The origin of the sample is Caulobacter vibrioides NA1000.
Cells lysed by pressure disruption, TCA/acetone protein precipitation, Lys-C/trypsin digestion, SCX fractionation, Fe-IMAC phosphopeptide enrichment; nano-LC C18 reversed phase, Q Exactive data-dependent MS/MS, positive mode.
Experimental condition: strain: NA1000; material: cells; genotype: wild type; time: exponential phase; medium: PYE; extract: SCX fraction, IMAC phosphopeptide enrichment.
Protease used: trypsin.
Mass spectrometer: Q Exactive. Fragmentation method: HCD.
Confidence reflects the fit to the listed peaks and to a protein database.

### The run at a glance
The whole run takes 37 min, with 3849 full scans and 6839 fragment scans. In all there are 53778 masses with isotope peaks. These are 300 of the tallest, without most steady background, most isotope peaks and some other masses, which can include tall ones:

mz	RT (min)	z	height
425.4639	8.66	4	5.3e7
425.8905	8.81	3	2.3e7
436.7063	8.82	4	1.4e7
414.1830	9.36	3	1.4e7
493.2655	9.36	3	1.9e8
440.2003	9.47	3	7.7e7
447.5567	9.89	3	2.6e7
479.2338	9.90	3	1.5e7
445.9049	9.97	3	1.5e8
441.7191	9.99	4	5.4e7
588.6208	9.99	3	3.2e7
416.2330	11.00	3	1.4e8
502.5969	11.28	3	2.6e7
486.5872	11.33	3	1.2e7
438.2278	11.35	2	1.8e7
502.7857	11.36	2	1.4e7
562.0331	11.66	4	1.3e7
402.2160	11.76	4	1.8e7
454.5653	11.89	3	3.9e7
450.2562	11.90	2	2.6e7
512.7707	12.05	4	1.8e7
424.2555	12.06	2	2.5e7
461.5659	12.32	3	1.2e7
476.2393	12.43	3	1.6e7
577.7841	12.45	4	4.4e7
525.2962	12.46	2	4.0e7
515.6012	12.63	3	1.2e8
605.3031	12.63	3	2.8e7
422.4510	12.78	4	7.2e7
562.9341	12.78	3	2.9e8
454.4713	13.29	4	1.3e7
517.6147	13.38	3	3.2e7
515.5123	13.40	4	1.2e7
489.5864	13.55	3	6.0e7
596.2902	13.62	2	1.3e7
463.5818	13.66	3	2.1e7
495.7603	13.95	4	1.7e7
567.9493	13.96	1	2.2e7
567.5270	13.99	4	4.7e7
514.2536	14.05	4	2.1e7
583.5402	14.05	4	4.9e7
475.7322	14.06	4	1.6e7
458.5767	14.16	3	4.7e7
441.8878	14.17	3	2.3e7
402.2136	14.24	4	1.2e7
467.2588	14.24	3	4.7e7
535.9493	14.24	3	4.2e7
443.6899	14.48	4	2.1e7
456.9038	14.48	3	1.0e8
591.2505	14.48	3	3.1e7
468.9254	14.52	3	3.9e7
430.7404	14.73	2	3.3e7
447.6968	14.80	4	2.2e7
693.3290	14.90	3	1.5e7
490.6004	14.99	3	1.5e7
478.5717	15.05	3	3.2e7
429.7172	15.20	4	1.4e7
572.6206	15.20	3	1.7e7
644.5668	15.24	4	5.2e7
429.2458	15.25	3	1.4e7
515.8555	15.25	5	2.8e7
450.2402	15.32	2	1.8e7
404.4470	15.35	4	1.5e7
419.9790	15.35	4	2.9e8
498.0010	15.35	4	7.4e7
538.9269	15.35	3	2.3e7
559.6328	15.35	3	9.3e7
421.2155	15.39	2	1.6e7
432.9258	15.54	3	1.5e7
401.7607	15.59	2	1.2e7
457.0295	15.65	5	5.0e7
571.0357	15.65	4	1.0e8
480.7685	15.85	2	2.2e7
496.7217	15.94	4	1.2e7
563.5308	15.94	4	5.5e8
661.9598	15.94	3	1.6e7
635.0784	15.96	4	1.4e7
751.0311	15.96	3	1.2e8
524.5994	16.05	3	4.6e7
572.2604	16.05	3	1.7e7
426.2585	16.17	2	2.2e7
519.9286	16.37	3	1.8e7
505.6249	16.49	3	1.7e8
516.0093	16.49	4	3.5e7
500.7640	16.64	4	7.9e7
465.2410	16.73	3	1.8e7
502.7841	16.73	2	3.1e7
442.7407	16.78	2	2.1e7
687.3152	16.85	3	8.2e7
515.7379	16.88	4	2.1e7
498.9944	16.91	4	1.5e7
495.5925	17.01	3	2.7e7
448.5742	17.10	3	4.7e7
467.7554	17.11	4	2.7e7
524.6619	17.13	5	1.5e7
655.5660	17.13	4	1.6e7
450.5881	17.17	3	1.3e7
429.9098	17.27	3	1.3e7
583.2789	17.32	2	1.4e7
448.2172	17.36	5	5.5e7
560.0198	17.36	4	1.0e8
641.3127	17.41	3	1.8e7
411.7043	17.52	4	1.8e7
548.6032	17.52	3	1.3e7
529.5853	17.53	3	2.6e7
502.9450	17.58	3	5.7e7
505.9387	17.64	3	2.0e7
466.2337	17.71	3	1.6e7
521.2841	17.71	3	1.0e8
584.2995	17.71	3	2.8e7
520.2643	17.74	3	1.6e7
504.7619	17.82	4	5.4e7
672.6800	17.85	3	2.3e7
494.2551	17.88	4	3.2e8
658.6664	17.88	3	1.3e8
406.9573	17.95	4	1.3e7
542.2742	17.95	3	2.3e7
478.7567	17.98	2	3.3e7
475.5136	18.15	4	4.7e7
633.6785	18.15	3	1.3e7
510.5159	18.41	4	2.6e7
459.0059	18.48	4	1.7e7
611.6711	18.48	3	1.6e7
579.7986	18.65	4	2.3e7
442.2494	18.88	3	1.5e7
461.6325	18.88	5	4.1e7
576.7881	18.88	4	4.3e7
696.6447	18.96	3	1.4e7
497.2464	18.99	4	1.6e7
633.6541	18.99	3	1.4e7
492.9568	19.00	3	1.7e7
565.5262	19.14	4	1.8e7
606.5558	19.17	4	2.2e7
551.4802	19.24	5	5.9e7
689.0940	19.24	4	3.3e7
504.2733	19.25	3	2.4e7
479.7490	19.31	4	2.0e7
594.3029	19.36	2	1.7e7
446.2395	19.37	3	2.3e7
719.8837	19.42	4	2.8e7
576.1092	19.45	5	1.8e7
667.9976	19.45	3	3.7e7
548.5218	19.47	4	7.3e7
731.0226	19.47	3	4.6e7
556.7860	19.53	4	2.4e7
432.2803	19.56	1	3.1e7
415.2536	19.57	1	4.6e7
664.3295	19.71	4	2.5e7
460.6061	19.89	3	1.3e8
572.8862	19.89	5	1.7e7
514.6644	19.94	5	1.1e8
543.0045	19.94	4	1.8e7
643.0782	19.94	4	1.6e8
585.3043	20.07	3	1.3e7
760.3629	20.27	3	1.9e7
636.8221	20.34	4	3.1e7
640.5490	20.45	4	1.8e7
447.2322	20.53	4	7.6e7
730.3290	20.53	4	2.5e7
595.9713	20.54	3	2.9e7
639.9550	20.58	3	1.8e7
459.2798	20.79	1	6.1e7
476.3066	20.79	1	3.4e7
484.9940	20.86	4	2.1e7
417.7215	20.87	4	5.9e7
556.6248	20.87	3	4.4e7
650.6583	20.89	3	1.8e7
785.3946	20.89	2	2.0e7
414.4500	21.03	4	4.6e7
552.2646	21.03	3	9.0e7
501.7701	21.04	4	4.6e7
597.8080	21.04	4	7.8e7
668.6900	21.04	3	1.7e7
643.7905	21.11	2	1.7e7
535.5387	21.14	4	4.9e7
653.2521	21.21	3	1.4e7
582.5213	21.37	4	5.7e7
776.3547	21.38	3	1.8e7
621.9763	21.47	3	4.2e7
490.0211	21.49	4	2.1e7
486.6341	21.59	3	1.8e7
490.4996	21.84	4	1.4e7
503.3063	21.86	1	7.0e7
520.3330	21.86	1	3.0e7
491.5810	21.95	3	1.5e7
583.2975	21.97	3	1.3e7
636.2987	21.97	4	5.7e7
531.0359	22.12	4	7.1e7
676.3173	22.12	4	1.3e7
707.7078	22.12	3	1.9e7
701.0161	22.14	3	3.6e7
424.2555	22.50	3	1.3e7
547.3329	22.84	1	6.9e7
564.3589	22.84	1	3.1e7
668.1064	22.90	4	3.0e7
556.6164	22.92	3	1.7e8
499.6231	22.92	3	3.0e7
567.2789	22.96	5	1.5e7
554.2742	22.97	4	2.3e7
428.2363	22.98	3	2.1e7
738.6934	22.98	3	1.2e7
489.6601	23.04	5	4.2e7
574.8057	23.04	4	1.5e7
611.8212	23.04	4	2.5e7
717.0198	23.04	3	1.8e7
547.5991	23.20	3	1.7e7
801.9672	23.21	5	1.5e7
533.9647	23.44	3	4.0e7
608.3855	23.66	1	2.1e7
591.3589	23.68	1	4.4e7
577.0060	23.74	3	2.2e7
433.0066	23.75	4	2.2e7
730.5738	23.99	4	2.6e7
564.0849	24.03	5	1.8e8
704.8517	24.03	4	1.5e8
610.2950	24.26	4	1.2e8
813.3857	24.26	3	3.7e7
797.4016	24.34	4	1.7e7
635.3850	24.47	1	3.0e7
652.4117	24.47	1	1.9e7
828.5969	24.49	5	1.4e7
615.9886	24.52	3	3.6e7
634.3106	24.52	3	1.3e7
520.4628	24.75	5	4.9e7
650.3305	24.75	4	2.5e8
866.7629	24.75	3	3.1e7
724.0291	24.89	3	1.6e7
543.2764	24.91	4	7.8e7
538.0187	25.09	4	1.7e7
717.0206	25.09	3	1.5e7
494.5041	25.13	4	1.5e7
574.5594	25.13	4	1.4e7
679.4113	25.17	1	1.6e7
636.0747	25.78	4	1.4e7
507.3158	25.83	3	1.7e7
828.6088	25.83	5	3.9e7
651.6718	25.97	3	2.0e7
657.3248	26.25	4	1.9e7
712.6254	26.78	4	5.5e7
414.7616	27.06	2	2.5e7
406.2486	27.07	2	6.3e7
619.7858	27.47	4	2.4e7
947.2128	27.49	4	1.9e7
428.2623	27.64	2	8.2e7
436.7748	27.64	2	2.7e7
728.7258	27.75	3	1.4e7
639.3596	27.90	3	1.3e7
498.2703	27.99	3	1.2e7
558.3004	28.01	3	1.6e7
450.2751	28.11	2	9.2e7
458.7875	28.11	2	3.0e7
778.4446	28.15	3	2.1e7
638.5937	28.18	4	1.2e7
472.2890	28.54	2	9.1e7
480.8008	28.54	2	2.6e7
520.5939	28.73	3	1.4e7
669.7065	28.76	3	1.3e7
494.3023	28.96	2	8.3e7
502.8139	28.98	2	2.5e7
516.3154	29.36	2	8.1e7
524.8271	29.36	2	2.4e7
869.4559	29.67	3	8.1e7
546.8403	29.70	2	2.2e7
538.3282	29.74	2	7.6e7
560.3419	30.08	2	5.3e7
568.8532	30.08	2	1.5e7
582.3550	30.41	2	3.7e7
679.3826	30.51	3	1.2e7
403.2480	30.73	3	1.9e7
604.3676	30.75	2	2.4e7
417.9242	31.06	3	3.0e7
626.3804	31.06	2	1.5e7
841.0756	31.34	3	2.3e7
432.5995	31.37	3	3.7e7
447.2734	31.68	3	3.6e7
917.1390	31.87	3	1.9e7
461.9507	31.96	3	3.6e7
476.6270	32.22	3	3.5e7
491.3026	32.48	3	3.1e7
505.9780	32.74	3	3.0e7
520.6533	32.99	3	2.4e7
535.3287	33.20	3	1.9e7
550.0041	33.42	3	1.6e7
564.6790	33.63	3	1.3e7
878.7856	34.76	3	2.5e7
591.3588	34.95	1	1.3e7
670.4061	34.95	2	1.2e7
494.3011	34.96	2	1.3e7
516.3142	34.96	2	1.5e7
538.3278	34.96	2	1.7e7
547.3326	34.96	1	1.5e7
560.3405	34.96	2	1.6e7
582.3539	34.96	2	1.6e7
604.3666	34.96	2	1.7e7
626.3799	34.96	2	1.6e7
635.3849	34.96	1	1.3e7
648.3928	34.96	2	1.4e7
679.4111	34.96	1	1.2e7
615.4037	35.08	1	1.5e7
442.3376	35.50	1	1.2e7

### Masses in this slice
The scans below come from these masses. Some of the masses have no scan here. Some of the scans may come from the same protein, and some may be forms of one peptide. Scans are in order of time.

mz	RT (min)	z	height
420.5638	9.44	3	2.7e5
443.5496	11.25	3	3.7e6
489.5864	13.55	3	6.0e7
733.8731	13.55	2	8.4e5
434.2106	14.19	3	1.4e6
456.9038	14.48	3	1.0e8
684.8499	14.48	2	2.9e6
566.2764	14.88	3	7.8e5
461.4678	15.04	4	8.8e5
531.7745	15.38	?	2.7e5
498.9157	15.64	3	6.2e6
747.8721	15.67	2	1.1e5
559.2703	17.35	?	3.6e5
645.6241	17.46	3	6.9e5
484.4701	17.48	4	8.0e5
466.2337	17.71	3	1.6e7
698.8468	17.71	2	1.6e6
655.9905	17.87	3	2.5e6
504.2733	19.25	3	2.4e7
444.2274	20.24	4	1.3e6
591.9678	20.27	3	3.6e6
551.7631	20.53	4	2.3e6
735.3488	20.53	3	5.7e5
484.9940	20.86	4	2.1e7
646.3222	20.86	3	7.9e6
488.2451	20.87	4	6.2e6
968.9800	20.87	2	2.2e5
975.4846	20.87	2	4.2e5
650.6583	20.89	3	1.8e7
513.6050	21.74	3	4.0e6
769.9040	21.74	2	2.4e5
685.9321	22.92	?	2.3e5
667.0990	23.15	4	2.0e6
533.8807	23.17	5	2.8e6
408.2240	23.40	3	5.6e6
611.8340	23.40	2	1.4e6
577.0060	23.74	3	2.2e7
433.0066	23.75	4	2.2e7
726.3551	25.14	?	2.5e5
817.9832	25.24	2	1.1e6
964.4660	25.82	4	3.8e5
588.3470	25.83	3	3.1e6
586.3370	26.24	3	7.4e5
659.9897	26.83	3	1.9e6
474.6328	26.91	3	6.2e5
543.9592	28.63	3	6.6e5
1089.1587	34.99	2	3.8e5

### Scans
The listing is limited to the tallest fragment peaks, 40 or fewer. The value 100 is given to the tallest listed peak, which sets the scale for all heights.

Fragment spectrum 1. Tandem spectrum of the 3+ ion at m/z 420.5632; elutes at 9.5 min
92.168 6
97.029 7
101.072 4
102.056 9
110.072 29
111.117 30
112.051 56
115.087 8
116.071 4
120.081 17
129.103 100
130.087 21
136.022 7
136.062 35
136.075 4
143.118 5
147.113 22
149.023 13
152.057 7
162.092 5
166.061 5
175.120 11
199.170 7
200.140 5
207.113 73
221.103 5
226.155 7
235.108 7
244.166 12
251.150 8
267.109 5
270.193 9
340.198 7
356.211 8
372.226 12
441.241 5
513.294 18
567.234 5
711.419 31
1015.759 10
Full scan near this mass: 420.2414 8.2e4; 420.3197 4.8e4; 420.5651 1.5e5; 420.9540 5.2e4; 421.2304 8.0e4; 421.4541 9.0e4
What each peak is: y1 +K (147.113), y4 +PAG (372.226), y8 (711.419), y8^2 (356.211), y11^2 +DAK (513.294), b2 +SF (235.108), y1-18 (129.103), y1-17 (130.087), a2 (207.113), int KPGG (340.198), Imm-F (120.081)
Assignment: SFDAKPGGKPAGK
Est. probability: 85%
Runners-up: something else (15%)
Source protein: DEAD-box RNA helicase-like protein (CCNA_01546, A0A0H3C896)

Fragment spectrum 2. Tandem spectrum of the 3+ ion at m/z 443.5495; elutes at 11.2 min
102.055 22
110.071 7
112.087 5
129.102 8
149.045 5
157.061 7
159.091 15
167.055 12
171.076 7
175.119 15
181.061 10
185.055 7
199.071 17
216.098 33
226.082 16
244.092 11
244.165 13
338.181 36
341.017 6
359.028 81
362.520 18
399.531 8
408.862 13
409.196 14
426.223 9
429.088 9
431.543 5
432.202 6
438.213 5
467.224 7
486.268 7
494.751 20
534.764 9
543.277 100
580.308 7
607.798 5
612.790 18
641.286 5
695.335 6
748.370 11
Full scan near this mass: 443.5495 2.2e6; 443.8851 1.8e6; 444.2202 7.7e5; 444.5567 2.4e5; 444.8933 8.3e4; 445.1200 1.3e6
What each peak is: y1 +R (175.119), y2 +Y (338.181), y3 +E (467.224), y4 +I (580.308), y5 +D (695.335), y6^2 +R (426.223), y7^2 +H (494.751), y8^2 +P (543.277), y8^3 (362.520), y9^2 +E (607.798), b2 +NE (244.092), y8-17^2 (534.764), b2-18 (226.082), a2 (216.098), int HRD (409.196), int PHRDIE (748.370), Imm-E (102.055), Imm-H (110.071), Imm-R-17 (112.087)
Assignment: NEPHRDIEYR
Est. probability: 99%
Source protein: DEAD-box RNA helicase-like protein (CCNA_01546, A0A0H3C896)

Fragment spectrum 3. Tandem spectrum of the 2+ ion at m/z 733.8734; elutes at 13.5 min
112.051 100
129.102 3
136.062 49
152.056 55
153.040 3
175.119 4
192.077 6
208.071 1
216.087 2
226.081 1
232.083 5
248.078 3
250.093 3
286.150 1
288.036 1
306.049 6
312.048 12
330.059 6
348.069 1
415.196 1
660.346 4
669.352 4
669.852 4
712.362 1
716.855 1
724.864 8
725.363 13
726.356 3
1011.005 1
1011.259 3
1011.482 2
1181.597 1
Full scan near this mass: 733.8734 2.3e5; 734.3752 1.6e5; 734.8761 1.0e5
What each peak is: y1 +R (175.119), y6 (660.346), y10 (1181.597), y11^2 +R (669.352), b2 +ER (286.150), b3 +E (415.196), parent-18^2 (724.864), parent-17^2 (725.363), y11^2 M+1 (669.852)
Assignment: ERETYKPPYGAR
Est. probability: 90%
Source protein: DNA-directed RNA polymerase subunit beta' (rpoC, Q9AAU1)

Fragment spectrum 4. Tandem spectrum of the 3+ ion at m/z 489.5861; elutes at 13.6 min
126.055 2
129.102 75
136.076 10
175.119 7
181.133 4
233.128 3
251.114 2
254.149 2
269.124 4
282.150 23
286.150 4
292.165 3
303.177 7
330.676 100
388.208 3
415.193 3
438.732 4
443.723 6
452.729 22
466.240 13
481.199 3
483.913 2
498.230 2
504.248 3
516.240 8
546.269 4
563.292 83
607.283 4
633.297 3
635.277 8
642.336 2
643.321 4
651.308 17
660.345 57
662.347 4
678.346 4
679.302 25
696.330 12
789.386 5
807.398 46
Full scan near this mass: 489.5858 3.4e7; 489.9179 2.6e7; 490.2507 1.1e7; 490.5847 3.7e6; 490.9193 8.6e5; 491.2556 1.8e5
Same neutral mass as scan 3, in a different charge state and at about the same time. Recurring here: scan 3's b2, b3, y1 and y6.
What each peak is: y1 +R (175.119), y3 +GA (303.177), y4 +Y (466.240), y5 +P (563.292), y5^2 (282.150), y6 +P (660.345), y6^2 (330.676), b2 +ER (286.150), b3 +E (415.193), b4 +T (516.240), b5 +Y (679.302), b6 +K (807.398), b7^2 +P (452.729), y5-17 (546.269), y6-17 (643.321), b2-17 (269.124), b4-18 (498.230), b6-18 (789.386), b7-18^2 (443.723), a5 (651.308), int YK (292.165), Imm-Y (136.076)
Assignment: ERETYKPPYGAR
Est. probability: 99%
Source protein: DNA-directed RNA polymerase subunit beta' (rpoC, Q9AAU1)

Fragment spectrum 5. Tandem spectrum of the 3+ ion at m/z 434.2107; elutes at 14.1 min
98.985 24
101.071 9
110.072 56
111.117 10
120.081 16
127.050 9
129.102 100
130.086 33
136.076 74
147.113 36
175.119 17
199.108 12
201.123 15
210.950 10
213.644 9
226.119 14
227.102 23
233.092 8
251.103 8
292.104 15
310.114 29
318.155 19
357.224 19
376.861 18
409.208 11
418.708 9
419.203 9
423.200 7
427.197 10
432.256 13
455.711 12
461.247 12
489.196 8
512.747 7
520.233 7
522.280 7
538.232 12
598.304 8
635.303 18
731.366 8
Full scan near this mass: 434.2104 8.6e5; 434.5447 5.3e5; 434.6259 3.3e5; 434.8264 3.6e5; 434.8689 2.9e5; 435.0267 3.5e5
What each peak is: y1 +K (147.113), y3 +FD (409.208), y5 +PE (635.303), y5^2 (318.155), y9^3 (376.861), b3 +GDH (310.114), b4 +L (423.200), y1-18 (129.102), y1-17 (130.086), b3-18 (292.104), int PEFD (489.196), Imm-H (110.072), Imm-F (120.081)
Assignment: GDHLDKPEFDK
Est. probability: 99%
Source protein: DNA-directed RNA polymerase subunit beta' (rpoC, Q9AAU1)

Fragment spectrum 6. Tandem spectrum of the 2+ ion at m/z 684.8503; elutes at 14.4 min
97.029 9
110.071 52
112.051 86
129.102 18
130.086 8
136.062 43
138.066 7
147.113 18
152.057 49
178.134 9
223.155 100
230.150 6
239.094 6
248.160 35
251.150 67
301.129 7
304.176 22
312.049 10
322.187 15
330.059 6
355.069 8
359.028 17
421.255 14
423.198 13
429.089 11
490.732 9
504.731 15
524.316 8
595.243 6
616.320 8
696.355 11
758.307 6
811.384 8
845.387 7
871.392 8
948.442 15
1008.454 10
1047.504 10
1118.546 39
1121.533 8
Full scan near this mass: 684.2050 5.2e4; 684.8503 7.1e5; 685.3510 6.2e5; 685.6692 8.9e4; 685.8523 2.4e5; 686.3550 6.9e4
What each peak is: y1 +K (147.113), y2 +T (248.160), y6 (696.355), y7 +D (811.384), y8 +H (948.442), y9 +V (1047.504), y10 +A (1118.546), y11^2 +I (616.320), b2 +HI (251.150), b3 +A (322.187), b4 +V (421.255), b8 (845.387), b8^2 (423.198), b9 +Y (1008.454), b9^2 (504.731), b10 +I (1121.533), y1-18 (129.102), y1-17 (130.086), y2-18 (230.150), b3-18 (304.176), a2 (223.155), Imm-H (110.071)
Assignment: HIAVHDGDYITK
Est. probability: 99%
Source protein: DNA-directed RNA polymerase subunit beta' (rpoC, Q9AAU1)

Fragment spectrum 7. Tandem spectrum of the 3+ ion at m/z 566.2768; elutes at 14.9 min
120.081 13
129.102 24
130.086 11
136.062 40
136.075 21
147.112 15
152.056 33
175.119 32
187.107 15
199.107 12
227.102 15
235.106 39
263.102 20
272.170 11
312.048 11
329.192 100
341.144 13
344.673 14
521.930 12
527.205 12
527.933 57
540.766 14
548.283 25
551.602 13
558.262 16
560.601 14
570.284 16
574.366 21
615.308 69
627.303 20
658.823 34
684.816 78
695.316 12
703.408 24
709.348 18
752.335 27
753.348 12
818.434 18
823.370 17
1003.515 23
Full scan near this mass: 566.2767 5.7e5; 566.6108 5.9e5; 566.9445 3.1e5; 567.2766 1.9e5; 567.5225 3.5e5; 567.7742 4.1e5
What each peak is: y1 +R (175.119), y2 +P (272.170), y3 +G (329.192), y5 +ND (558.262), y10^2 (540.766), y14^3 (527.933), b2 +DF (263.102), b10^2 (570.284), b11^2 +N (627.303), b12^2 +D (684.816), y12-17^2 (658.823), y13-17^2 (709.348), a2 (235.106), parent-17^3 (560.601), int TP (199.107), Imm-F (120.081)
Assignment: DFTPRPPRGDNDGPR
Est. probability: 99%
Source protein: DEAD-box RNA helicase-like protein (CCNA_01546, A0A0H3C896)

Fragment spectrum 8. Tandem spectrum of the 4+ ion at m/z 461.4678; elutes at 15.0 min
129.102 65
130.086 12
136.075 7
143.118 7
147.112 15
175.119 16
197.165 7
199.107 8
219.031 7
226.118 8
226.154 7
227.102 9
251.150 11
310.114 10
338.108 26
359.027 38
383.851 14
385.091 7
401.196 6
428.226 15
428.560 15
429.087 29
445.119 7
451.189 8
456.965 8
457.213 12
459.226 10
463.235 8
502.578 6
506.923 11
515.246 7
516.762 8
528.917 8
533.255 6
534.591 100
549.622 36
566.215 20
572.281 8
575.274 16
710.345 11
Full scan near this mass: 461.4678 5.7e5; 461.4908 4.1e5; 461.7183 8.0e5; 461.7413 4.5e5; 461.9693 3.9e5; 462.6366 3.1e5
What each peak is: y1 +K (147.112), y4 +EQE (533.255), y9^2 (575.274), y9^3 (383.851), b3 +[+27.9949]-GDH (338.108), b4 +L (451.189), b5 +D (566.215), y1-18 (129.102), y1-17 (130.086), y4-18 (515.246), a3 (310.114), parent-18^4 (456.965), parent-17^4 (457.213)
Assignment: [+27.9949]-GDHLDKPEFDKEQEK
Est. probability: 35%
Runners-up: something else (65%)
Source protein: DNA-directed RNA polymerase subunit beta' (rpoC, Q9AAU1), if the peptide is right

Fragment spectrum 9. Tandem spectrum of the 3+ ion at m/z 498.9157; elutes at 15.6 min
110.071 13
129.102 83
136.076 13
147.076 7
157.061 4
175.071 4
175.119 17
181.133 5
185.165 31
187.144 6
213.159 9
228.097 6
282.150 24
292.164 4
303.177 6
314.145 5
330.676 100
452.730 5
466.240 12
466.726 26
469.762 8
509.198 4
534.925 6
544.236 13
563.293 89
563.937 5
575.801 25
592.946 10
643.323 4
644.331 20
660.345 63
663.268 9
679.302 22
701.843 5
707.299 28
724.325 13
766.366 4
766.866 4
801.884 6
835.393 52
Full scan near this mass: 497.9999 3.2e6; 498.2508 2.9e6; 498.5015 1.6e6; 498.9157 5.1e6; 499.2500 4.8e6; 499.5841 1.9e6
Relative to scan 4, this peptide measures about 27.99 Da heavier. The peaks in common include that scan's y1, y3, y4, y5, y5^2, y6 and y6^2. Shifted by that mass, divided by the ion's charge: scan 4's b2 to 314.145, b4 to 544.236, b5 to 707.299, b6 to 835.393, b7^2 to 466.726.
What each peak is: y1 +R (175.119), y3 +GA (303.177), y4 +Y (466.240), y5 +P (563.293), y5^2 (282.150), y6 +P (660.345), y6^2 (330.676), b2 +[+27.9949]-ER (314.145), b4 +ET (544.236), b5 +Y (707.299), b6 +K (835.393), b7^2 +P (466.726), y6-17 (643.323), a5 (679.302), int YK (292.164), Imm-Y (136.076)
Assignment: [+27.9949]-ERETYKPPYGAR
Est. probability: 90%
Source protein: DNA-directed RNA polymerase subunit beta' (rpoC, Q9AAU1)

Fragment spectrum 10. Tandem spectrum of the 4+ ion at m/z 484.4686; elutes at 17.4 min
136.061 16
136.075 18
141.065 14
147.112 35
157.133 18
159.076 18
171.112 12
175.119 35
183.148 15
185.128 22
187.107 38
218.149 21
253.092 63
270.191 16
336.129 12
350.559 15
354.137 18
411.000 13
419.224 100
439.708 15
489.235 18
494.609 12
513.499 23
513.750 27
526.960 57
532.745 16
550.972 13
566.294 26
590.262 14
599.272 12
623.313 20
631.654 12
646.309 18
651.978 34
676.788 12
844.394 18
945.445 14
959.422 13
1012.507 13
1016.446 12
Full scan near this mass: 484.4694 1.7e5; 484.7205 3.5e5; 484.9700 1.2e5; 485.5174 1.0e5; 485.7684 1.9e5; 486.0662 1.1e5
What each peak is: y1 +K (147.112), y2 +A (218.149), y4 +SN (419.224), y5 +F (566.294), y6 +G (623.313), b2 +DH (253.092), b3 +T (354.137), b8^2 (439.708), b11^2 +FGD (599.272), b3-18 (336.129), b5-17 (590.262), b10-18^2 (532.745)
Assignment: DHTPRPSSFGDDGFSNAK
Est. probability: 90%
Source protein: DEAD-box RNA helicase-like protein (CCNA_01546, A0A0H3C896)

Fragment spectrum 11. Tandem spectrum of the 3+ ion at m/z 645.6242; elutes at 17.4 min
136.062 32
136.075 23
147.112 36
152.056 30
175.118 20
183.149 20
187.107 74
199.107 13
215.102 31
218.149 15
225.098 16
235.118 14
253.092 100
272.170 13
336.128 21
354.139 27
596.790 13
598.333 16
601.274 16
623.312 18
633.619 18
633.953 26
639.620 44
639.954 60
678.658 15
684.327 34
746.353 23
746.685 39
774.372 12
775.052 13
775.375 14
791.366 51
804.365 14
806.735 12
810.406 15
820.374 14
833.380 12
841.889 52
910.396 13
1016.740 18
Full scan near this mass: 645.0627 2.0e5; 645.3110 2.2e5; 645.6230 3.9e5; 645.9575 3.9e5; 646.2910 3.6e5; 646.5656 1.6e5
The same neutral mass as scan 10, in a different charge state and at about the same time. The peaks in common include that scan's b2, b3, y1, y2 and y6.
What each peak is: y1 +K (147.112), y2 +A (218.149), y6 (623.312), y16^2 (841.889), b2 +DH (253.092), b3 +T (354.139), y16-17^2 (833.380), b3-18 (336.128), a2 (225.098), parent-18^3 (639.620), parent-17^3 (639.954), int TP (199.107)
Assignment: DHTPRPSSFGDDGFSNAK
Est. probability: 90%
Source protein: DEAD-box RNA helicase-like protein (CCNA_01546, A0A0H3C896)

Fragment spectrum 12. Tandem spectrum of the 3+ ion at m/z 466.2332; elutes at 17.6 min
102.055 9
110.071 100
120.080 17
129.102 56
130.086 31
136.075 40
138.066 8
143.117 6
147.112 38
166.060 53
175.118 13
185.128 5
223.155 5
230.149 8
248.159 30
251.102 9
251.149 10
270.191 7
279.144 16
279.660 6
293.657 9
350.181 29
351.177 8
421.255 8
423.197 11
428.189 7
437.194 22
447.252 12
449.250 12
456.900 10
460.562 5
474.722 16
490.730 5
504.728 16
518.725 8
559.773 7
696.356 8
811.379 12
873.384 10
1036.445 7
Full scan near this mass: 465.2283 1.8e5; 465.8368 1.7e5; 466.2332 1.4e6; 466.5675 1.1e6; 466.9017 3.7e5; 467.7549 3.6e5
Compared with scan 6, the neutral mass is about 27.99 Da heavier. The peaks in common include that scan's y1, y2, y6 and y7. Shifted by that mass, divided by the ion's charge: that scan's b2 to 279.144, b3 to 350.181, b4 to 449.250, b8 to 873.384, b8^2 to 437.194.
What each peak is: y1 +K (147.112), y2 +T (248.159), y6 (696.356), y7 +D (811.379), y8^2 +H (474.722), y10^2 +AV (559.773), b1 +[+27.9949]-H (166.060), b2 +I (279.144), b3 +A (350.181), b4 +V (449.250), b5^2 +H (293.657), b8 +DGD (873.384), b8^2 (437.194), b9 +Y (1036.445), b9^2 (518.725), y1-18 (129.102), y1-17 (130.086), y2-18 (230.149), b8-18^2 (428.189), a1 (138.066), a2 (251.149), a4 (421.255), int IA (185.128), int AVHD (423.197), Imm-H (110.071), Imm-Y (136.075)
Assignment: [+27.9949]-HIAVHDGDYITK
Est. probability: 85%
Runners-up: something else (15%)
Source protein: DNA-directed RNA polymerase subunit beta' (rpoC, Q9AAU1)

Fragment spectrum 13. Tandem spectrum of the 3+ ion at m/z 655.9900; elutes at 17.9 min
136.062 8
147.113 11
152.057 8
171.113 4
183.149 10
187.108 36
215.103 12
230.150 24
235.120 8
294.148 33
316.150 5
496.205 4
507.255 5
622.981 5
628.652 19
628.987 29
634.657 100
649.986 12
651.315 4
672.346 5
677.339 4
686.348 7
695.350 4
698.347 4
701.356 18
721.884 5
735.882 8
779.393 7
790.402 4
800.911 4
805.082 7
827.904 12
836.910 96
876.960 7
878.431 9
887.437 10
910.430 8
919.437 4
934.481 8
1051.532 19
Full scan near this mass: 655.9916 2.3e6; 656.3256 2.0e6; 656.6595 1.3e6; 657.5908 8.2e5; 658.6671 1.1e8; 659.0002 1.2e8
What each peak is: y1 +K (147.113), y2 +M[+15.9949] (294.148), y4 +SD (496.205), b8^2 (507.255), b12^2 (686.348), b13^2 +V (735.882), b14^2 +S (779.393), b15^2 +D (836.910), b16^2 +M[+15.9949] (910.430), y2-64 (230.150), b12-18^2 (677.339), b15-18^2 (827.904), parent-64^3 (634.657), parent-18^3 (649.986)
Assignment: EAERLREELSGTVSDM[+15.9949]K
Est. probability: 90%
Source protein: DNA-directed RNA polymerase subunit beta' (rpoC, Q9AAU1)

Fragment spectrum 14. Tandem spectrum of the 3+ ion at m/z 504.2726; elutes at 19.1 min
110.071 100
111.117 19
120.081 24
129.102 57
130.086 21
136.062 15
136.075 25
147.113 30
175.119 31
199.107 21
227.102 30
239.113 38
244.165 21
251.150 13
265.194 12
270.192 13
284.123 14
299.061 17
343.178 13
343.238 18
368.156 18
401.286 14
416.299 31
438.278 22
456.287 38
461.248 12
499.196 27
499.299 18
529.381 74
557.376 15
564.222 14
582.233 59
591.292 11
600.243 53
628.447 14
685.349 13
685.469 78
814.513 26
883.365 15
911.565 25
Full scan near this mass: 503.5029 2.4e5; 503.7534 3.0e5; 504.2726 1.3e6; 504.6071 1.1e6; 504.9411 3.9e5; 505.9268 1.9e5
What each peak is: y1 +K (147.113), y3 +LR (416.299), y4 +L (529.381), y4^2 (265.194), y5 +V (628.447), y6 +G (685.469), y6^2 (343.238), y7 +E (814.513), y8 +P (911.565), y8^2 (456.287), b2 +HT (239.113), b3 +E (368.156), b4 +M (499.196), b5 +T (600.243), b8 +PEG (883.365), y1-18 (129.102), y1-17 (130.086), b5-18 (582.233), int TP (199.107), int PE (227.102), int LR (270.192), int PEG (284.123), Imm-H (110.071)
Assignment: HTEMTPEGVLLRK
Est. probability: 99%
Source protein: DNA-directed RNA polymerase subunit beta' (rpoC, Q9AAU1)

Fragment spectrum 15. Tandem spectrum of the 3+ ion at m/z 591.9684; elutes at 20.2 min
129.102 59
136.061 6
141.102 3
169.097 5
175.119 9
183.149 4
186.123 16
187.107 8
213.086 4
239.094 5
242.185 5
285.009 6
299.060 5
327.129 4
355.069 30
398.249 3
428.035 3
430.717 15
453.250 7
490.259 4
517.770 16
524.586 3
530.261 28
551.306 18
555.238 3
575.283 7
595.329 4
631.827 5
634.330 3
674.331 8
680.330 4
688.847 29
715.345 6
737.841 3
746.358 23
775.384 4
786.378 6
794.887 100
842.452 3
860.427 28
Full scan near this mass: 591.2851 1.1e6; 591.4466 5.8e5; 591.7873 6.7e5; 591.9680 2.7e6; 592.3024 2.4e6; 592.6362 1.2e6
What each peak is: y1 +R (175.119), y7^2 (453.250), y8^2 +E (517.770), y9^2 +D (575.283), y10^2 +L (631.827), y11^2 +N (688.847), y12^2 +D (746.358), y13^2 +P (794.887), y13^3 (530.261), b2 +GK (186.123), y6-17 (775.384), y11-17^2 (680.330), y12-17^2 (737.841), y13-17^2 (786.378), b2-17 (169.097), int PD (213.086), int PDN (327.129), int PDNLD (555.238)
Assignment: GKPDNLDEIGQRFER
Est. probability: 99%
Source protein: Sulfotransferase family protein (CCNA_01156, A0A0H3C5R1)

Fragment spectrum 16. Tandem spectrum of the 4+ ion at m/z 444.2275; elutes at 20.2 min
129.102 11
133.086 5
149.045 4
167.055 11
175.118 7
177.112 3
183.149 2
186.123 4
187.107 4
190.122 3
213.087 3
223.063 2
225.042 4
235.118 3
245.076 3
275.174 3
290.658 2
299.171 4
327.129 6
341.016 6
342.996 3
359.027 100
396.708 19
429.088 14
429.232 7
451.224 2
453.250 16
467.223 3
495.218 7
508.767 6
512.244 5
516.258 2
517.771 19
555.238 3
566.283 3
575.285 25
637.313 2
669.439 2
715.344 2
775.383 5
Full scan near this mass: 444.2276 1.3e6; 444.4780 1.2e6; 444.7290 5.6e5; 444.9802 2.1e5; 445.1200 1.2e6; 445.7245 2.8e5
The same neutral mass as scan 15, at another charge and at about the same time. The peaks in common include scan 15's b2, y1, y7^2, y8^2 and y9^2.
What each peak is: y1 +R (175.118), y3 +FE (451.224), y6^2 +GQR (396.708), y7^2 +I (453.250), y8^2 +E (517.771), y9^2 +D (575.285), b2 +GK (186.123), b5 +PDN (512.244), y6-17 (775.383), y8-18^2 (508.767), y9-18^2 (566.283), b3-18^2 (133.086), b5-17 (495.218), int IGQ (299.171), int PDN (327.129), int PDNLD (555.238)
Assignment: GKPDNLDEIGQRFER
Est. probability: 99%
Source protein: Sulfotransferase family protein (CCNA_01156, A0A0H3C5R1)

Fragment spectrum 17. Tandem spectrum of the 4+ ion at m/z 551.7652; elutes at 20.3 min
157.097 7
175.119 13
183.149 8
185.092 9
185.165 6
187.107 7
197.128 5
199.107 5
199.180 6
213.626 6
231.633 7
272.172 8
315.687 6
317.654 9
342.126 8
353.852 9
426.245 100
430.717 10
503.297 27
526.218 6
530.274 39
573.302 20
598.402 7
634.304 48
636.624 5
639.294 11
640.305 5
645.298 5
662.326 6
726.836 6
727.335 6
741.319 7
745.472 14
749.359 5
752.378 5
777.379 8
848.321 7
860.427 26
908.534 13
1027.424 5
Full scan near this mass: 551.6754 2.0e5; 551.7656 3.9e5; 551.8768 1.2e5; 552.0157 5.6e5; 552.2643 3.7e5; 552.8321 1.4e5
What each peak is: y1 +R (175.119), y2 +P (272.172), y4 +PG (426.245), y4^2 (213.626), y10^2 (530.274), y10^3 (353.852), y12^2 +DD (645.298), y13^2 +Y (726.836), b6 (639.294), b7 +I (752.378), a2 (183.149), int PS-28 (157.097), int PS (185.092), int PED (342.126), int PRHGAD (634.304), y13^2 M+1 (727.335)
Assignment: LPSPEDIYDDPRHGADPGPR
Est. probability: 90%
Source protein: DEAD-box RNA helicase-like protein (CCNA_01546, A0A0H3C896)

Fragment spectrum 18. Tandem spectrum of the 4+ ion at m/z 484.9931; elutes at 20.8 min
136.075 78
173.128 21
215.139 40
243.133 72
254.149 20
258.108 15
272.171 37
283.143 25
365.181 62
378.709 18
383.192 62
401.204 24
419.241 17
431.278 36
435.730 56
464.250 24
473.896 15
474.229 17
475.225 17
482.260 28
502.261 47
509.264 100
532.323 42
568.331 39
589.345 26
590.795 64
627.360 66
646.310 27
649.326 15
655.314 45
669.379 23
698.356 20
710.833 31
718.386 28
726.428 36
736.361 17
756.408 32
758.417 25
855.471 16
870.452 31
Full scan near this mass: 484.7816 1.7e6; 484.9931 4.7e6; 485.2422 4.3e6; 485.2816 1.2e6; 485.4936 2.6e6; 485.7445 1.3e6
What each peak is: y5 (568.331), y6 +T (669.379), y7 +S (756.408), y7^2 (378.709), y8 +N (870.452), y8^2 (435.730), y9^2 +F (509.264), y10^2 +Y (590.795), y11^2 +E (655.314), b4 (401.204), y11-18^2 (646.310), y12-17^2 (710.833), b4-18 (383.192), b5-18 (482.260), int LT (215.139), int QE (258.108), Imm-Y (136.075)
Assignment: EGLTVQEYFNSTHGARK
Est. probability: 99%
Source protein: DNA-directed RNA polymerase subunit beta' (rpoC, Q9AAU1)

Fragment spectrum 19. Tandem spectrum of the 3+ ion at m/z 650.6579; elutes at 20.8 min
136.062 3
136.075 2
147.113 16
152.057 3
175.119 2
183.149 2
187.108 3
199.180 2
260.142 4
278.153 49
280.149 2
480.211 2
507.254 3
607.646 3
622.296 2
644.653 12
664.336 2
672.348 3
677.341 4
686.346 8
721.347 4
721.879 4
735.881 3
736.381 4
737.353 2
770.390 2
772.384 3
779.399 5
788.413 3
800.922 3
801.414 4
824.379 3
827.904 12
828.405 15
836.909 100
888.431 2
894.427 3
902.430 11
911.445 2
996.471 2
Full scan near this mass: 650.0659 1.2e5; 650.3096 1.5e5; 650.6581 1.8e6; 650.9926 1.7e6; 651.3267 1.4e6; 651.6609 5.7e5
Relative to scan 13, this peptide measures about 16.00 Da lighter. Shared peaks include that scan's b8^2, b12^2, b13^2, b14^2, b15^2 and y1. Moved by the same mass, divided by the ion's charge: scan 13's b16^2 to 902.430, y2 to 278.153, y4 to 480.211.
What each peak is: y1 +K (147.113), y2 +M (278.153), y4 +SD (480.211), y7 +GTV (737.353), y8 +S (824.379), y16^3 (607.646), b8^2 (507.254), b12^2 (686.346), b13^2 +V (735.881), b14^2 +S (779.399), b15^2 +D (836.909), b16^2 +M (902.430), y2-18 (260.142), b8-17 (996.471), b12-18^2 (677.341), b14-18^2 (770.390), b15-18^2 (827.904), parent-18^3 (644.653), int VS (187.108), b13^2 M+1 (736.381), b15-18^2 M+1 (828.405)
Assignment: EAERLREELSGTVSDMK
Est. probability: 99%
Source protein: DNA-directed RNA polymerase subunit beta' (rpoC, Q9AAU1)

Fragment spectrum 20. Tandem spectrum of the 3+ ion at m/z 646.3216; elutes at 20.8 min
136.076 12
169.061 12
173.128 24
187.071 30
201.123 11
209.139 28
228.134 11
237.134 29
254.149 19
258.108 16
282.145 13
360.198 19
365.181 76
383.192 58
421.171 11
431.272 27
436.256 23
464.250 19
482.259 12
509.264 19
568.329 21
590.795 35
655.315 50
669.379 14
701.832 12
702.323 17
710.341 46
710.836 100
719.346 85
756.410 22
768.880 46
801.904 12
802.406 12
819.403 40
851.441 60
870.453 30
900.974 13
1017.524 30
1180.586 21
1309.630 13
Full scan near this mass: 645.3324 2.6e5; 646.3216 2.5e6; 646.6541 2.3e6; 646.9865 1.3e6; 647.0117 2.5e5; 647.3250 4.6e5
Same neutral mass as scan 18, at another charge and at about the same time. The peaks in common include scan 18's y5, y6, y7, y8, y9^2, y10^2 and y11^2.
What each peak is: y4 (431.272), y5 +H (568.329), y6 +T (669.379), y7 +S (756.410), y8 +N (870.453), y9 +F (1017.524), y9^2 (509.264), y10 +Y (1180.586), y10^2 (590.795), y11 +E (1309.630), y11^2 (655.315), y12^2 +Q (719.346), y13^2 +V (768.880), y14^2 +T (819.403), b2 +EG (187.071), y12-18^2 (710.341), y12-17^2 (710.836), b2-18 (169.061), b3-18 (282.145), b4-18 (383.192), b5-18 (482.259), int TV-28 (173.128), int TV (201.123), int VQ (228.134), int QE (258.108), int QEY (421.171), Imm-Y (136.076)
Assignment: EGLTVQEYFNSTHGARK
Est. probability: 99%
Source protein: DNA-directed RNA polymerase subunit beta' (rpoC, Q9AAU1)

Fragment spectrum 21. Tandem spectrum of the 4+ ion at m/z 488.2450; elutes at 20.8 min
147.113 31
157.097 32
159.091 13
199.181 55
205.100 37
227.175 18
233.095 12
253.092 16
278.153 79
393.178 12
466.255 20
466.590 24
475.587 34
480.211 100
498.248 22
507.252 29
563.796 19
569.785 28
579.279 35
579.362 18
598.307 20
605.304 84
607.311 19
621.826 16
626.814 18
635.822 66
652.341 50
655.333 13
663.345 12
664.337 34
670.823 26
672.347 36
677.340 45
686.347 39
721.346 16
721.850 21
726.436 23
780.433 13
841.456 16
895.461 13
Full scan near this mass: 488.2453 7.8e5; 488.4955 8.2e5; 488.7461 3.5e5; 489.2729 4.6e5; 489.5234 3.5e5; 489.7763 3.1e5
Same neutral mass as scan 19, in a different charge state and at about the same time. Recurring here: scan 19's b8^2, b12^2, y1, y2 and y4.
What each peak is: y1 +K (147.113), y2 +M (278.153), y3 +D (393.178), y4 +S (480.211), y5 +V (579.279), b8^2 (507.252), b9^2 +L (563.796), b10^2 +S (607.311), b11^2 +G (635.822), b12^2 +T (686.347), b8-18^2 (498.248), b10-18^2 (598.307), b11-18^2 (626.814), b12-18^2 (677.340)
Assignment: EAERLREELSGTVSDMK
Est. probability: 99%
Source protein: DNA-directed RNA polymerase subunit beta' (rpoC, Q9AAU1)

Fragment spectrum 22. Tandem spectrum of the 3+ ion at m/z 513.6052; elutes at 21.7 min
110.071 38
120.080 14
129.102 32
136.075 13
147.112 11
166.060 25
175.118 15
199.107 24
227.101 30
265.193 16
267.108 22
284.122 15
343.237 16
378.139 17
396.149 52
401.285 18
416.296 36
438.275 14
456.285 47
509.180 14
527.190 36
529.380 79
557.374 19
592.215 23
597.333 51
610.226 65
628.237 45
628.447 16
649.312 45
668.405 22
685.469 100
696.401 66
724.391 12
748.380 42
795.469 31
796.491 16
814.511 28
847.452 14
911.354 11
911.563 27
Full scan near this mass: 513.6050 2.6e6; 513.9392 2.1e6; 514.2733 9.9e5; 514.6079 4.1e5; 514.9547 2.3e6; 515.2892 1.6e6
Compared with scan 14, this peptide measures about 28.00 Da heavier. Recurring here: that scan's y4, y4^2, y5, y6, y6^2, y7, y8 and y8^2. Moved by the same mass: scan 14's b2 to 267.108, b3 to 396.149, b4 to 527.190, b5 to 628.237, b8 to 911.354.
What each peak is: y1 +K (147.112), y3 +LR (416.296), y4 +L (529.380), y4^2 (265.193), y5 +V (628.447), y6 +G (685.469), y6^2 (343.237), y7 +E (814.511), y8 +P (911.563), y8^2 (456.285), b1 +[+27.9949]-H (166.060), b2 +T (267.108), b3 +E (396.149), b4 +M (527.190), b5 +T (628.237), b8 +PEG (911.354), y1-18 (129.102), b3-18 (378.139), b4-18 (509.180), b5-18 (610.226), int TP (199.107), int PE (227.101), int PEG (284.122), Imm-H (110.071)
Assignment: [+27.9949]-HTEMTPEGVLLRK
Est. probability: 85%
Runners-up: something else (15%)
Source protein: DNA-directed RNA polymerase subunit beta' (rpoC, Q9AAU1)

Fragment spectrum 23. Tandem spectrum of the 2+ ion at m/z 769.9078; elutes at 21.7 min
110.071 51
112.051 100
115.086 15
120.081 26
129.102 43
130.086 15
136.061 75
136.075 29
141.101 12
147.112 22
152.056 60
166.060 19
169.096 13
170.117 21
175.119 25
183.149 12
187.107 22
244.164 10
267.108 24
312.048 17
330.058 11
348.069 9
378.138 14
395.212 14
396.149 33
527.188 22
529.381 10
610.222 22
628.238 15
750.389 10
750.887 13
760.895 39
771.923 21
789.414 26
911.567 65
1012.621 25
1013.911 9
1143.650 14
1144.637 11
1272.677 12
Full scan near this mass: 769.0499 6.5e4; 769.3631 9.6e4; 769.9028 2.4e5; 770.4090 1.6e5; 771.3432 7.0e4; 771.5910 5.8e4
Same neutral mass as scan 22, in a different charge state and at about the same time. The peaks in common include scan 22's b1, b2, b3, b4, b5, y1, y4 and y8.
What each peak is: y1 +K (147.112), y4 +LLR (529.381), y8 (911.567), y9 +T (1012.621), y10 +M (1143.650), b1 +[+27.9949]-H (166.060), b2 +T (267.108), b3 +E (396.149), b4 +M (527.188), b5 +T (628.238), y1-18 (129.102), y1-17 (130.086), b3-18 (378.138), b5-18 (610.222), parent-18^2 (760.895), Imm-H (110.071)
Assignment: [+27.9949]-HTEMTPEGVLLRK
Est. probability: 85%
Runners-up: something else (15%)
Source protein: DNA-directed RNA polymerase subunit beta' (rpoC, Q9AAU1)

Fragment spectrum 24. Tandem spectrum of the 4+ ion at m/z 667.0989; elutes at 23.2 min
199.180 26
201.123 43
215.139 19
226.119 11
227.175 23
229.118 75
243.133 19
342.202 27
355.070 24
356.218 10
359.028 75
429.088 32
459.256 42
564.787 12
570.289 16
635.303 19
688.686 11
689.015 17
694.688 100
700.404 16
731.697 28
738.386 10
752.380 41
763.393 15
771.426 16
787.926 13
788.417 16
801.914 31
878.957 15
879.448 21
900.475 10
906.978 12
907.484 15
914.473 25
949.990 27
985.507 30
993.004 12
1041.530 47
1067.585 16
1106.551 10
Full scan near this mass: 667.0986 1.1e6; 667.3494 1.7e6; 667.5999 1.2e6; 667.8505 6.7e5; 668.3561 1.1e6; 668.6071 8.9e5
What each peak is: y5 (635.303), y6 +K (763.393), y9^2 +HLD (564.787), y16^2 (906.978), y18^2 +GD (993.004), y19^2 +P (1041.530), y19^3 (694.688), b2 +VE (229.118), b3 +I (342.202), a2 (201.123), int EIL (356.218), y16^2 M+1 (907.484)
Assignment: VEILEPGDTGLIKGDHLDKPEFDK
Est. probability: 90%
Source protein: DNA-directed RNA polymerase subunit beta' (rpoC, Q9AAU1)

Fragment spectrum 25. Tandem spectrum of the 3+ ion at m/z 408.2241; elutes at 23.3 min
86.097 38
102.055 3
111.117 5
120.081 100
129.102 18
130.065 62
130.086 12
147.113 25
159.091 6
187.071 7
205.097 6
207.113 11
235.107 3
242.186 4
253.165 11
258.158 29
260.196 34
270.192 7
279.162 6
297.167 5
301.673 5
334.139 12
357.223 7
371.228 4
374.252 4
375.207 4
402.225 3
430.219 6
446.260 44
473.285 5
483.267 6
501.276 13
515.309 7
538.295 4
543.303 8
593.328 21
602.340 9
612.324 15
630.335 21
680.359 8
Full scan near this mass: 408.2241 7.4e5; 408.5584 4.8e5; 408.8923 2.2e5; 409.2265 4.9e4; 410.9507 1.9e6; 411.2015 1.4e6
What each peak is: y1 +K (147.113), y2 +I (260.196), y4 +GE (446.260), y5 +F (593.328), y5^2 (297.167), y6 +S (680.359), b2 +IR (270.192), b3 +S (357.223), b4 +W (543.303), b5 +S (630.335), y1-18 (129.102), y1-17 (130.086), y2-18 (242.186), y3-18 (371.228), b2-17 (253.165), b5-18 (612.324), a4 (515.309), a5 (602.340), int GE (187.071), int FG (205.097), int SF-28 (207.113), int SF (235.107), int FGE (334.139), int RSW (430.219), Imm-L/I (86.097), Imm-E (102.055), Imm-F (120.081), Imm-W (159.091)
Assignment: IRSWSFGEIK
Est. probability: 99%
Source protein: DNA-directed RNA polymerase subunit beta' (rpoC, Q9AAU1)

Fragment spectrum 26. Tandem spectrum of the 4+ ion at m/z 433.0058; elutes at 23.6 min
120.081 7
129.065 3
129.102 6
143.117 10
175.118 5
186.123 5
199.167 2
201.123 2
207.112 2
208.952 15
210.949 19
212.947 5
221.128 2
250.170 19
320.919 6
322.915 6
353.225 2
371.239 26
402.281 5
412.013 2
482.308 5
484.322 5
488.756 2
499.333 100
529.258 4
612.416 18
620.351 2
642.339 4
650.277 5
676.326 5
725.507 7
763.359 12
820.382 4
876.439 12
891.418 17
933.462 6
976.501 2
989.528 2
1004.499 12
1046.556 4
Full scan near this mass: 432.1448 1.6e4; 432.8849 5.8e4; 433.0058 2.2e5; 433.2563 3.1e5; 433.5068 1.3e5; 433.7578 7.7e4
What each peak is: y3 +VRK (402.281), y4 +P (499.333), y4^2 (250.170), y5 +I (612.416), y6 +I (725.507), b2 +AG (129.065), b9 (891.418), b10 +I (1004.499), y1-18 (129.102), y4-17 (482.308), a10 (976.501), int GK (186.123), int IS (201.123), Imm-F (120.081)
Assignment: AGISFGKDDIIIPVRK
Est. probability: 90%
Source protein: DNA-directed RNA polymerase subunit beta' (rpoC, Q9AAU1)

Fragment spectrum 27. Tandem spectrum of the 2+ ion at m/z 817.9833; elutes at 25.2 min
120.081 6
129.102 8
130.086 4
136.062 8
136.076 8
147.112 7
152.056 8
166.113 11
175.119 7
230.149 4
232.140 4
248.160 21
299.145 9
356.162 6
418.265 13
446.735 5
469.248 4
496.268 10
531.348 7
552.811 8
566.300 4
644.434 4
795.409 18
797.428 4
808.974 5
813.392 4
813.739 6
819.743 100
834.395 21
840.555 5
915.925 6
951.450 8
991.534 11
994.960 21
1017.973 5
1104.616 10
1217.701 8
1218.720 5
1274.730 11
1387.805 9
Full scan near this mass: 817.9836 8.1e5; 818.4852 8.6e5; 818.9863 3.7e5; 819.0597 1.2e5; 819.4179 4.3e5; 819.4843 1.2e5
What each peak is: y1 +K (147.112), y2 +T (248.160), y4 +GI (418.265), y5 +L (531.348), y6 +L (644.434), y8 +PV (840.555), b3 +[+27.9949]-GGR (299.145), b6 +PAV (566.300), b8 +TQ (795.409), b9^2 +P (446.735), b10 +V (991.534), b10^2 (496.268), b11 +L (1104.616), b11^2 (552.811), b12 +L (1217.701), b13 +G (1274.730), b14 +I (1387.805), y1-18 (129.102), y1-17 (130.086), y2-18 (230.149), parent-18^2 (808.974)
Assignment: [+27.9949]-GGRPAVTQPVLLGITK
Est. probability: 45%
Runners-up: something else (55%)
Source protein: DNA-directed RNA polymerase subunit beta' (rpoC, Q9AAU1), if the peptide is right

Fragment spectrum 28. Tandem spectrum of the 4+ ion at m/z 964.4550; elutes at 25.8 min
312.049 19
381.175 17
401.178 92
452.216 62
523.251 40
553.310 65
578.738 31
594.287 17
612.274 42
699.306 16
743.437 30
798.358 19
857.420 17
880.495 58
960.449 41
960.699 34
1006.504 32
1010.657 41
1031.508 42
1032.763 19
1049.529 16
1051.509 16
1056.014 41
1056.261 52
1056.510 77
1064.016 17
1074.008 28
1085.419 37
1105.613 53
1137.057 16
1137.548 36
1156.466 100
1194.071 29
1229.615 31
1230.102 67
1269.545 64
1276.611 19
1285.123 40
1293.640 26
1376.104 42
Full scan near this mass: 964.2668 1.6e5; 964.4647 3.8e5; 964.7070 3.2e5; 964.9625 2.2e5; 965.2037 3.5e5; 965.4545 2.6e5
What each peak is: y7 (743.437), y8 +H (880.495), y10 +PQ (1105.613), y10^2 (553.310), y20^2 (1137.057), y21^2 +N (1194.071), y22^2 +A (1229.615), y23^2 +Q (1293.640), b3 +RED (401.178), b5 +PN (612.274), b6 +W (798.358), b9 +GDD (1085.419), b10 +A (1156.466), b10^2 (578.738), b11 +I (1269.545), b12^2 +Q (699.306), y23-17^2 (1285.123)
Assignment: REDPNWGDDAIQANFDTFHYTNAAPQHALLNQGK
Est. probability: 90%
Source protein: Endonuclease (CCNA_00579, A0A0H3C426)

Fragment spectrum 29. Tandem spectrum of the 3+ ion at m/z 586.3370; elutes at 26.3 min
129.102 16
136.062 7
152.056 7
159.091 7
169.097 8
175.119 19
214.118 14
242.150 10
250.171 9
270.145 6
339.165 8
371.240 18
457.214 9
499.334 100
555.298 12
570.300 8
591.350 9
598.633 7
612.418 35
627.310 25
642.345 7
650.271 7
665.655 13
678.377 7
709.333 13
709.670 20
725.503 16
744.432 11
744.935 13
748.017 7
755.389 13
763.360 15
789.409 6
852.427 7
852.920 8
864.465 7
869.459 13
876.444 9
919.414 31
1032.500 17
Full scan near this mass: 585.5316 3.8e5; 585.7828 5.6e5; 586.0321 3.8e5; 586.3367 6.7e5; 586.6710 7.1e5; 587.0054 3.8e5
What each peak is: y4 (499.334), y4^2 (250.171), y5 +I (612.418), y6 +I (725.503), y13^2 (744.432), b3 +[+27.9949]-AGI (270.145), b9 (919.414), b10 +I (1032.500), y1-18 (129.102), b4-18 (339.165), a3 (242.150), y13^2 M+1 (744.935)
Assignment: [+27.9949]-AGISFGKDDIIIPVRK
Est. probability: 35%
Runners-up: something else (65%)
Source protein: DNA-directed RNA polymerase subunit beta' (rpoC, Q9AAU1), if the peptide is right

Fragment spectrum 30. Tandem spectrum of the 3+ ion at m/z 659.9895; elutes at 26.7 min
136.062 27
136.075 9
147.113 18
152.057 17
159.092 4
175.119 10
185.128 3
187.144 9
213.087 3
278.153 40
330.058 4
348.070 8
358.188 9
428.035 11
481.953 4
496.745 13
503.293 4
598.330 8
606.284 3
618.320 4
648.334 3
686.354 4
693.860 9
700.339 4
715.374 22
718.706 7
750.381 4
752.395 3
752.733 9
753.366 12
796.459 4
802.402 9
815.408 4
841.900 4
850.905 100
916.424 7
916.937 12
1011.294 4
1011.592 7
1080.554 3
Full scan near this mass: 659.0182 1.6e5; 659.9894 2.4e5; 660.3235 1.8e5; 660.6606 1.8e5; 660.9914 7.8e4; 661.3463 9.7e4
What each peak is: y1 +K (147.113), y2 +M (278.153), b12^2 (700.339), b15^2 +VSD (850.905), b16^2 +M (916.424), y14-17^2 (802.402), b15-18^2 (841.900)
Assignment: [+27.9949]-EAERLREELSGTVSDMK
Est. probability: 25%
Runners-up: something else (75%)
Source protein: DNA-directed RNA polymerase subunit beta' (rpoC, Q9AAU1), if the peptide is right

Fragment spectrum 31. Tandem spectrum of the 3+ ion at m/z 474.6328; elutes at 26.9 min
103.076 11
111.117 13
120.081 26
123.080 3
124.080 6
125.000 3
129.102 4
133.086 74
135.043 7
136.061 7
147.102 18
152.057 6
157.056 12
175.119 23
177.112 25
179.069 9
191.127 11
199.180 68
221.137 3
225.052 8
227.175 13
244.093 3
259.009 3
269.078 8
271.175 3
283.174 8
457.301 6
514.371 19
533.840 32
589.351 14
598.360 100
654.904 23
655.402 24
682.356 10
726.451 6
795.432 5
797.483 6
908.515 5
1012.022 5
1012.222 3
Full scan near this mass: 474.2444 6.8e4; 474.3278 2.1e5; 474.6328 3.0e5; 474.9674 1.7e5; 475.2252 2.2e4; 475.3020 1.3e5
What each peak is: y1 +R (175.119), y4 +III (514.371), y6 +PD (726.451), y7 +A (797.483), y9^2 +LR (533.840), y10^2 +E (598.360), y11^2 +I (654.904), b2 +LI (227.175), b8 (908.515), y2-17 (271.175), y10-18^2 (589.351), a2 (199.180), y11^2 M+1 (655.402)
Assignment: LIELRAPDIIIR
Est. probability: 99%
Source protein: DNA-directed RNA polymerase subunit beta' (rpoC, Q9AAU1)

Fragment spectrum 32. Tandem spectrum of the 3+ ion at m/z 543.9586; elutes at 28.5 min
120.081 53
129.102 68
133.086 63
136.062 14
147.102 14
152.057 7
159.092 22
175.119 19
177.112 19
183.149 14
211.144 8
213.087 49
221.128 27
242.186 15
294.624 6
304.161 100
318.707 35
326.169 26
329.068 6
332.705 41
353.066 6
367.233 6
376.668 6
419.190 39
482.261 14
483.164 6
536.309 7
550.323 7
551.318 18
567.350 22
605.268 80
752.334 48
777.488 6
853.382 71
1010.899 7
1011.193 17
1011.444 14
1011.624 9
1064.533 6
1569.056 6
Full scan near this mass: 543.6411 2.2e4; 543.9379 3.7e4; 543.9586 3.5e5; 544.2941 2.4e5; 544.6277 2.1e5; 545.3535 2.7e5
What each peak is: y1 +R (175.119), y2 +E (304.161), y3 +D (419.190), y4 +W (605.268), y5 +F (752.334), y5^2 (376.668), y6 +T (853.382), b2 +LK (242.186), b5 +PDL (567.350), b6^2 +P (332.705), b7 +I (777.488), y4-17^2 (294.624), b5-17 (550.323), int LP-28 (183.149), int LP (211.144), int PD (213.087), int PDL (326.169), int PDLPI (536.309), Imm-F (120.081), Imm-W (159.092)
Assignment: LKPDLPITFWDER
Est. probability: 98%
Source protein: Putative pre-16S rRNA nuclease (CCNA_02521, B8GZJ7)

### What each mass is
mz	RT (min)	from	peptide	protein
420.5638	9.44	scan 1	SFDAKPGGKPAGK	DEAD-box RNA helicase-like protein (A0A0H3C896)
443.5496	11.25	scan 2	NEPHRDIEYR	DEAD-box RNA helicase-like protein (A0A0H3C896)
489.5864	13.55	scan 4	ERETYKPPYGAR	rpoC
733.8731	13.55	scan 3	ERETYKPPYGAR	rpoC
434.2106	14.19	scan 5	GDHLDKPEFDK	rpoC
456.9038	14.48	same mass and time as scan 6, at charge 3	HIAVHDGDYITK	rpoC
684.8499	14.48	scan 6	HIAVHDGDYITK	rpoC
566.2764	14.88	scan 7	DFTPRPPRGDNDGPR	DEAD-box RNA helicase-like protein (A0A0H3C896)
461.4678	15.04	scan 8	[+27.9949]-GDHLDKPEFDKEQEK (only a guess)	rpoC, if the peptide is right
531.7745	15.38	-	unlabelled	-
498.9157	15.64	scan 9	[+27.9949]-ERETYKPPYGAR	rpoC
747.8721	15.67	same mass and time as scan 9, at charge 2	[+27.9949]-ERETYKPPYGAR	rpoC
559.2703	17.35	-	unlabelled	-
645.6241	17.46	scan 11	DHTPRPSSFGDDGFSNAK	DEAD-box RNA helicase-like protein (A0A0H3C896)
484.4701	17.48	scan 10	DHTPRPSSFGDDGFSNAK	DEAD-box RNA helicase-like protein (A0A0H3C896)
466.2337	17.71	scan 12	[+27.9949]-HIAVHDGDYITK	rpoC
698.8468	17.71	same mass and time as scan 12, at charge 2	[+27.9949]-HIAVHDGDYITK	rpoC
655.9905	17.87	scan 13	EAERLREELSGTVSDM[+15.9949]K	rpoC
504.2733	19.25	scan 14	HTEMTPEGVLLRK	rpoC
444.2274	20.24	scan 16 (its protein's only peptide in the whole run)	GKPDNLDEIGQRFER	Sulfotransferase family protein (A0A0H3C5R1) (rests on one peptide)
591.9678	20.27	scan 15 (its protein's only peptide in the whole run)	GKPDNLDEIGQRFER	Sulfotransferase family protein (A0A0H3C5R1) (rests on one peptide)
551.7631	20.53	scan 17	LPSPEDIYDDPRHGADPGPR	DEAD-box RNA helicase-like protein (A0A0H3C896)
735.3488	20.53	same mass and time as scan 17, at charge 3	LPSPEDIYDDPRHGADPGPR	DEAD-box RNA helicase-like protein (A0A0H3C896)
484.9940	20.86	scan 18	EGLTVQEYFNSTHGARK	rpoC
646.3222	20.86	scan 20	EGLTVQEYFNSTHGARK	rpoC
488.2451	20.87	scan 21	EAERLREELSGTVSDMK	rpoC
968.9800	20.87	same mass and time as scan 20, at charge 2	EGLTVQEYFNSTHGARK	rpoC
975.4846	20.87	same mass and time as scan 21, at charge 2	EAERLREELSGTVSDMK	rpoC
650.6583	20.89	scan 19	EAERLREELSGTVSDMK	rpoC
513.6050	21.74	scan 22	[+27.9949]-HTEMTPEGVLLRK	rpoC
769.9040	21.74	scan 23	[+27.9949]-HTEMTPEGVLLRK	rpoC
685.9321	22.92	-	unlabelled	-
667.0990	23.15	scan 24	VEILEPGDTGLIKGDHLDKPEFDK	rpoC
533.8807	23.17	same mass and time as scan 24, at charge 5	VEILEPGDTGLIKGDHLDKPEFDK	rpoC
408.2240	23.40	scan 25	IRSWSFGEIK	rpoC
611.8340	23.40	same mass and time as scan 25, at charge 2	IRSWSFGEIK	rpoC
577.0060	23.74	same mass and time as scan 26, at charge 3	AGISFGKDDIIIPVRK	rpoC
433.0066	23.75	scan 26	AGISFGKDDIIIPVRK	rpoC
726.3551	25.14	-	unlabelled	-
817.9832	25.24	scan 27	[+27.9949]-GGRPAVTQPVLLGITK (only a guess)	rpoC, if the peptide is right
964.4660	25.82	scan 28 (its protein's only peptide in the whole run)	REDPNWGDDAIQANFDTFHYTNAAPQHALLNQGK	Endonuclease (A0A0H3C426) (rests on one peptide)
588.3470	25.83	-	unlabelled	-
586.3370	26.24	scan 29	[+27.9949]-AGISFGKDDIIIPVRK (only a guess)	rpoC, if the peptide is right
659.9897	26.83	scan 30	[+27.9949]-EAERLREELSGTVSDMK (only a guess)	rpoC, if the peptide is right
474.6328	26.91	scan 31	LIELRAPDIIIR	rpoC
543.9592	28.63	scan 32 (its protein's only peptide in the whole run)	LKPDLPITFWDER	CCNA_02521 (rests on one peptide)
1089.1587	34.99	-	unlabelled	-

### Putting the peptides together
- Scans 1, 2, 7, 10, 11 and 17: 5 peptides of DEAD-box RNA helicase-like protein (CCNA_01546, A0A0H3C896). These scans cover residues 212-221, 427-446, 556-570, 596-613 and 724-736 of its 741 residues.
- Scans 3, 4, 5, 6, 9, 12, 13, 14, 18, 19, 20, 21, 22, 23, 24, 25, 26 and 31: 10 peptides of DNA-directed RNA polymerase subunit beta' (rpoC, Q9AAU1). These scans cover residues 31-40, 199-215, 284-295, 554-566, 635-650, 761-777, 984-995, 1191-1202 and 1260-1283 of its 1396 residues. Scans 8, 27, 29 and 30 may belong here too.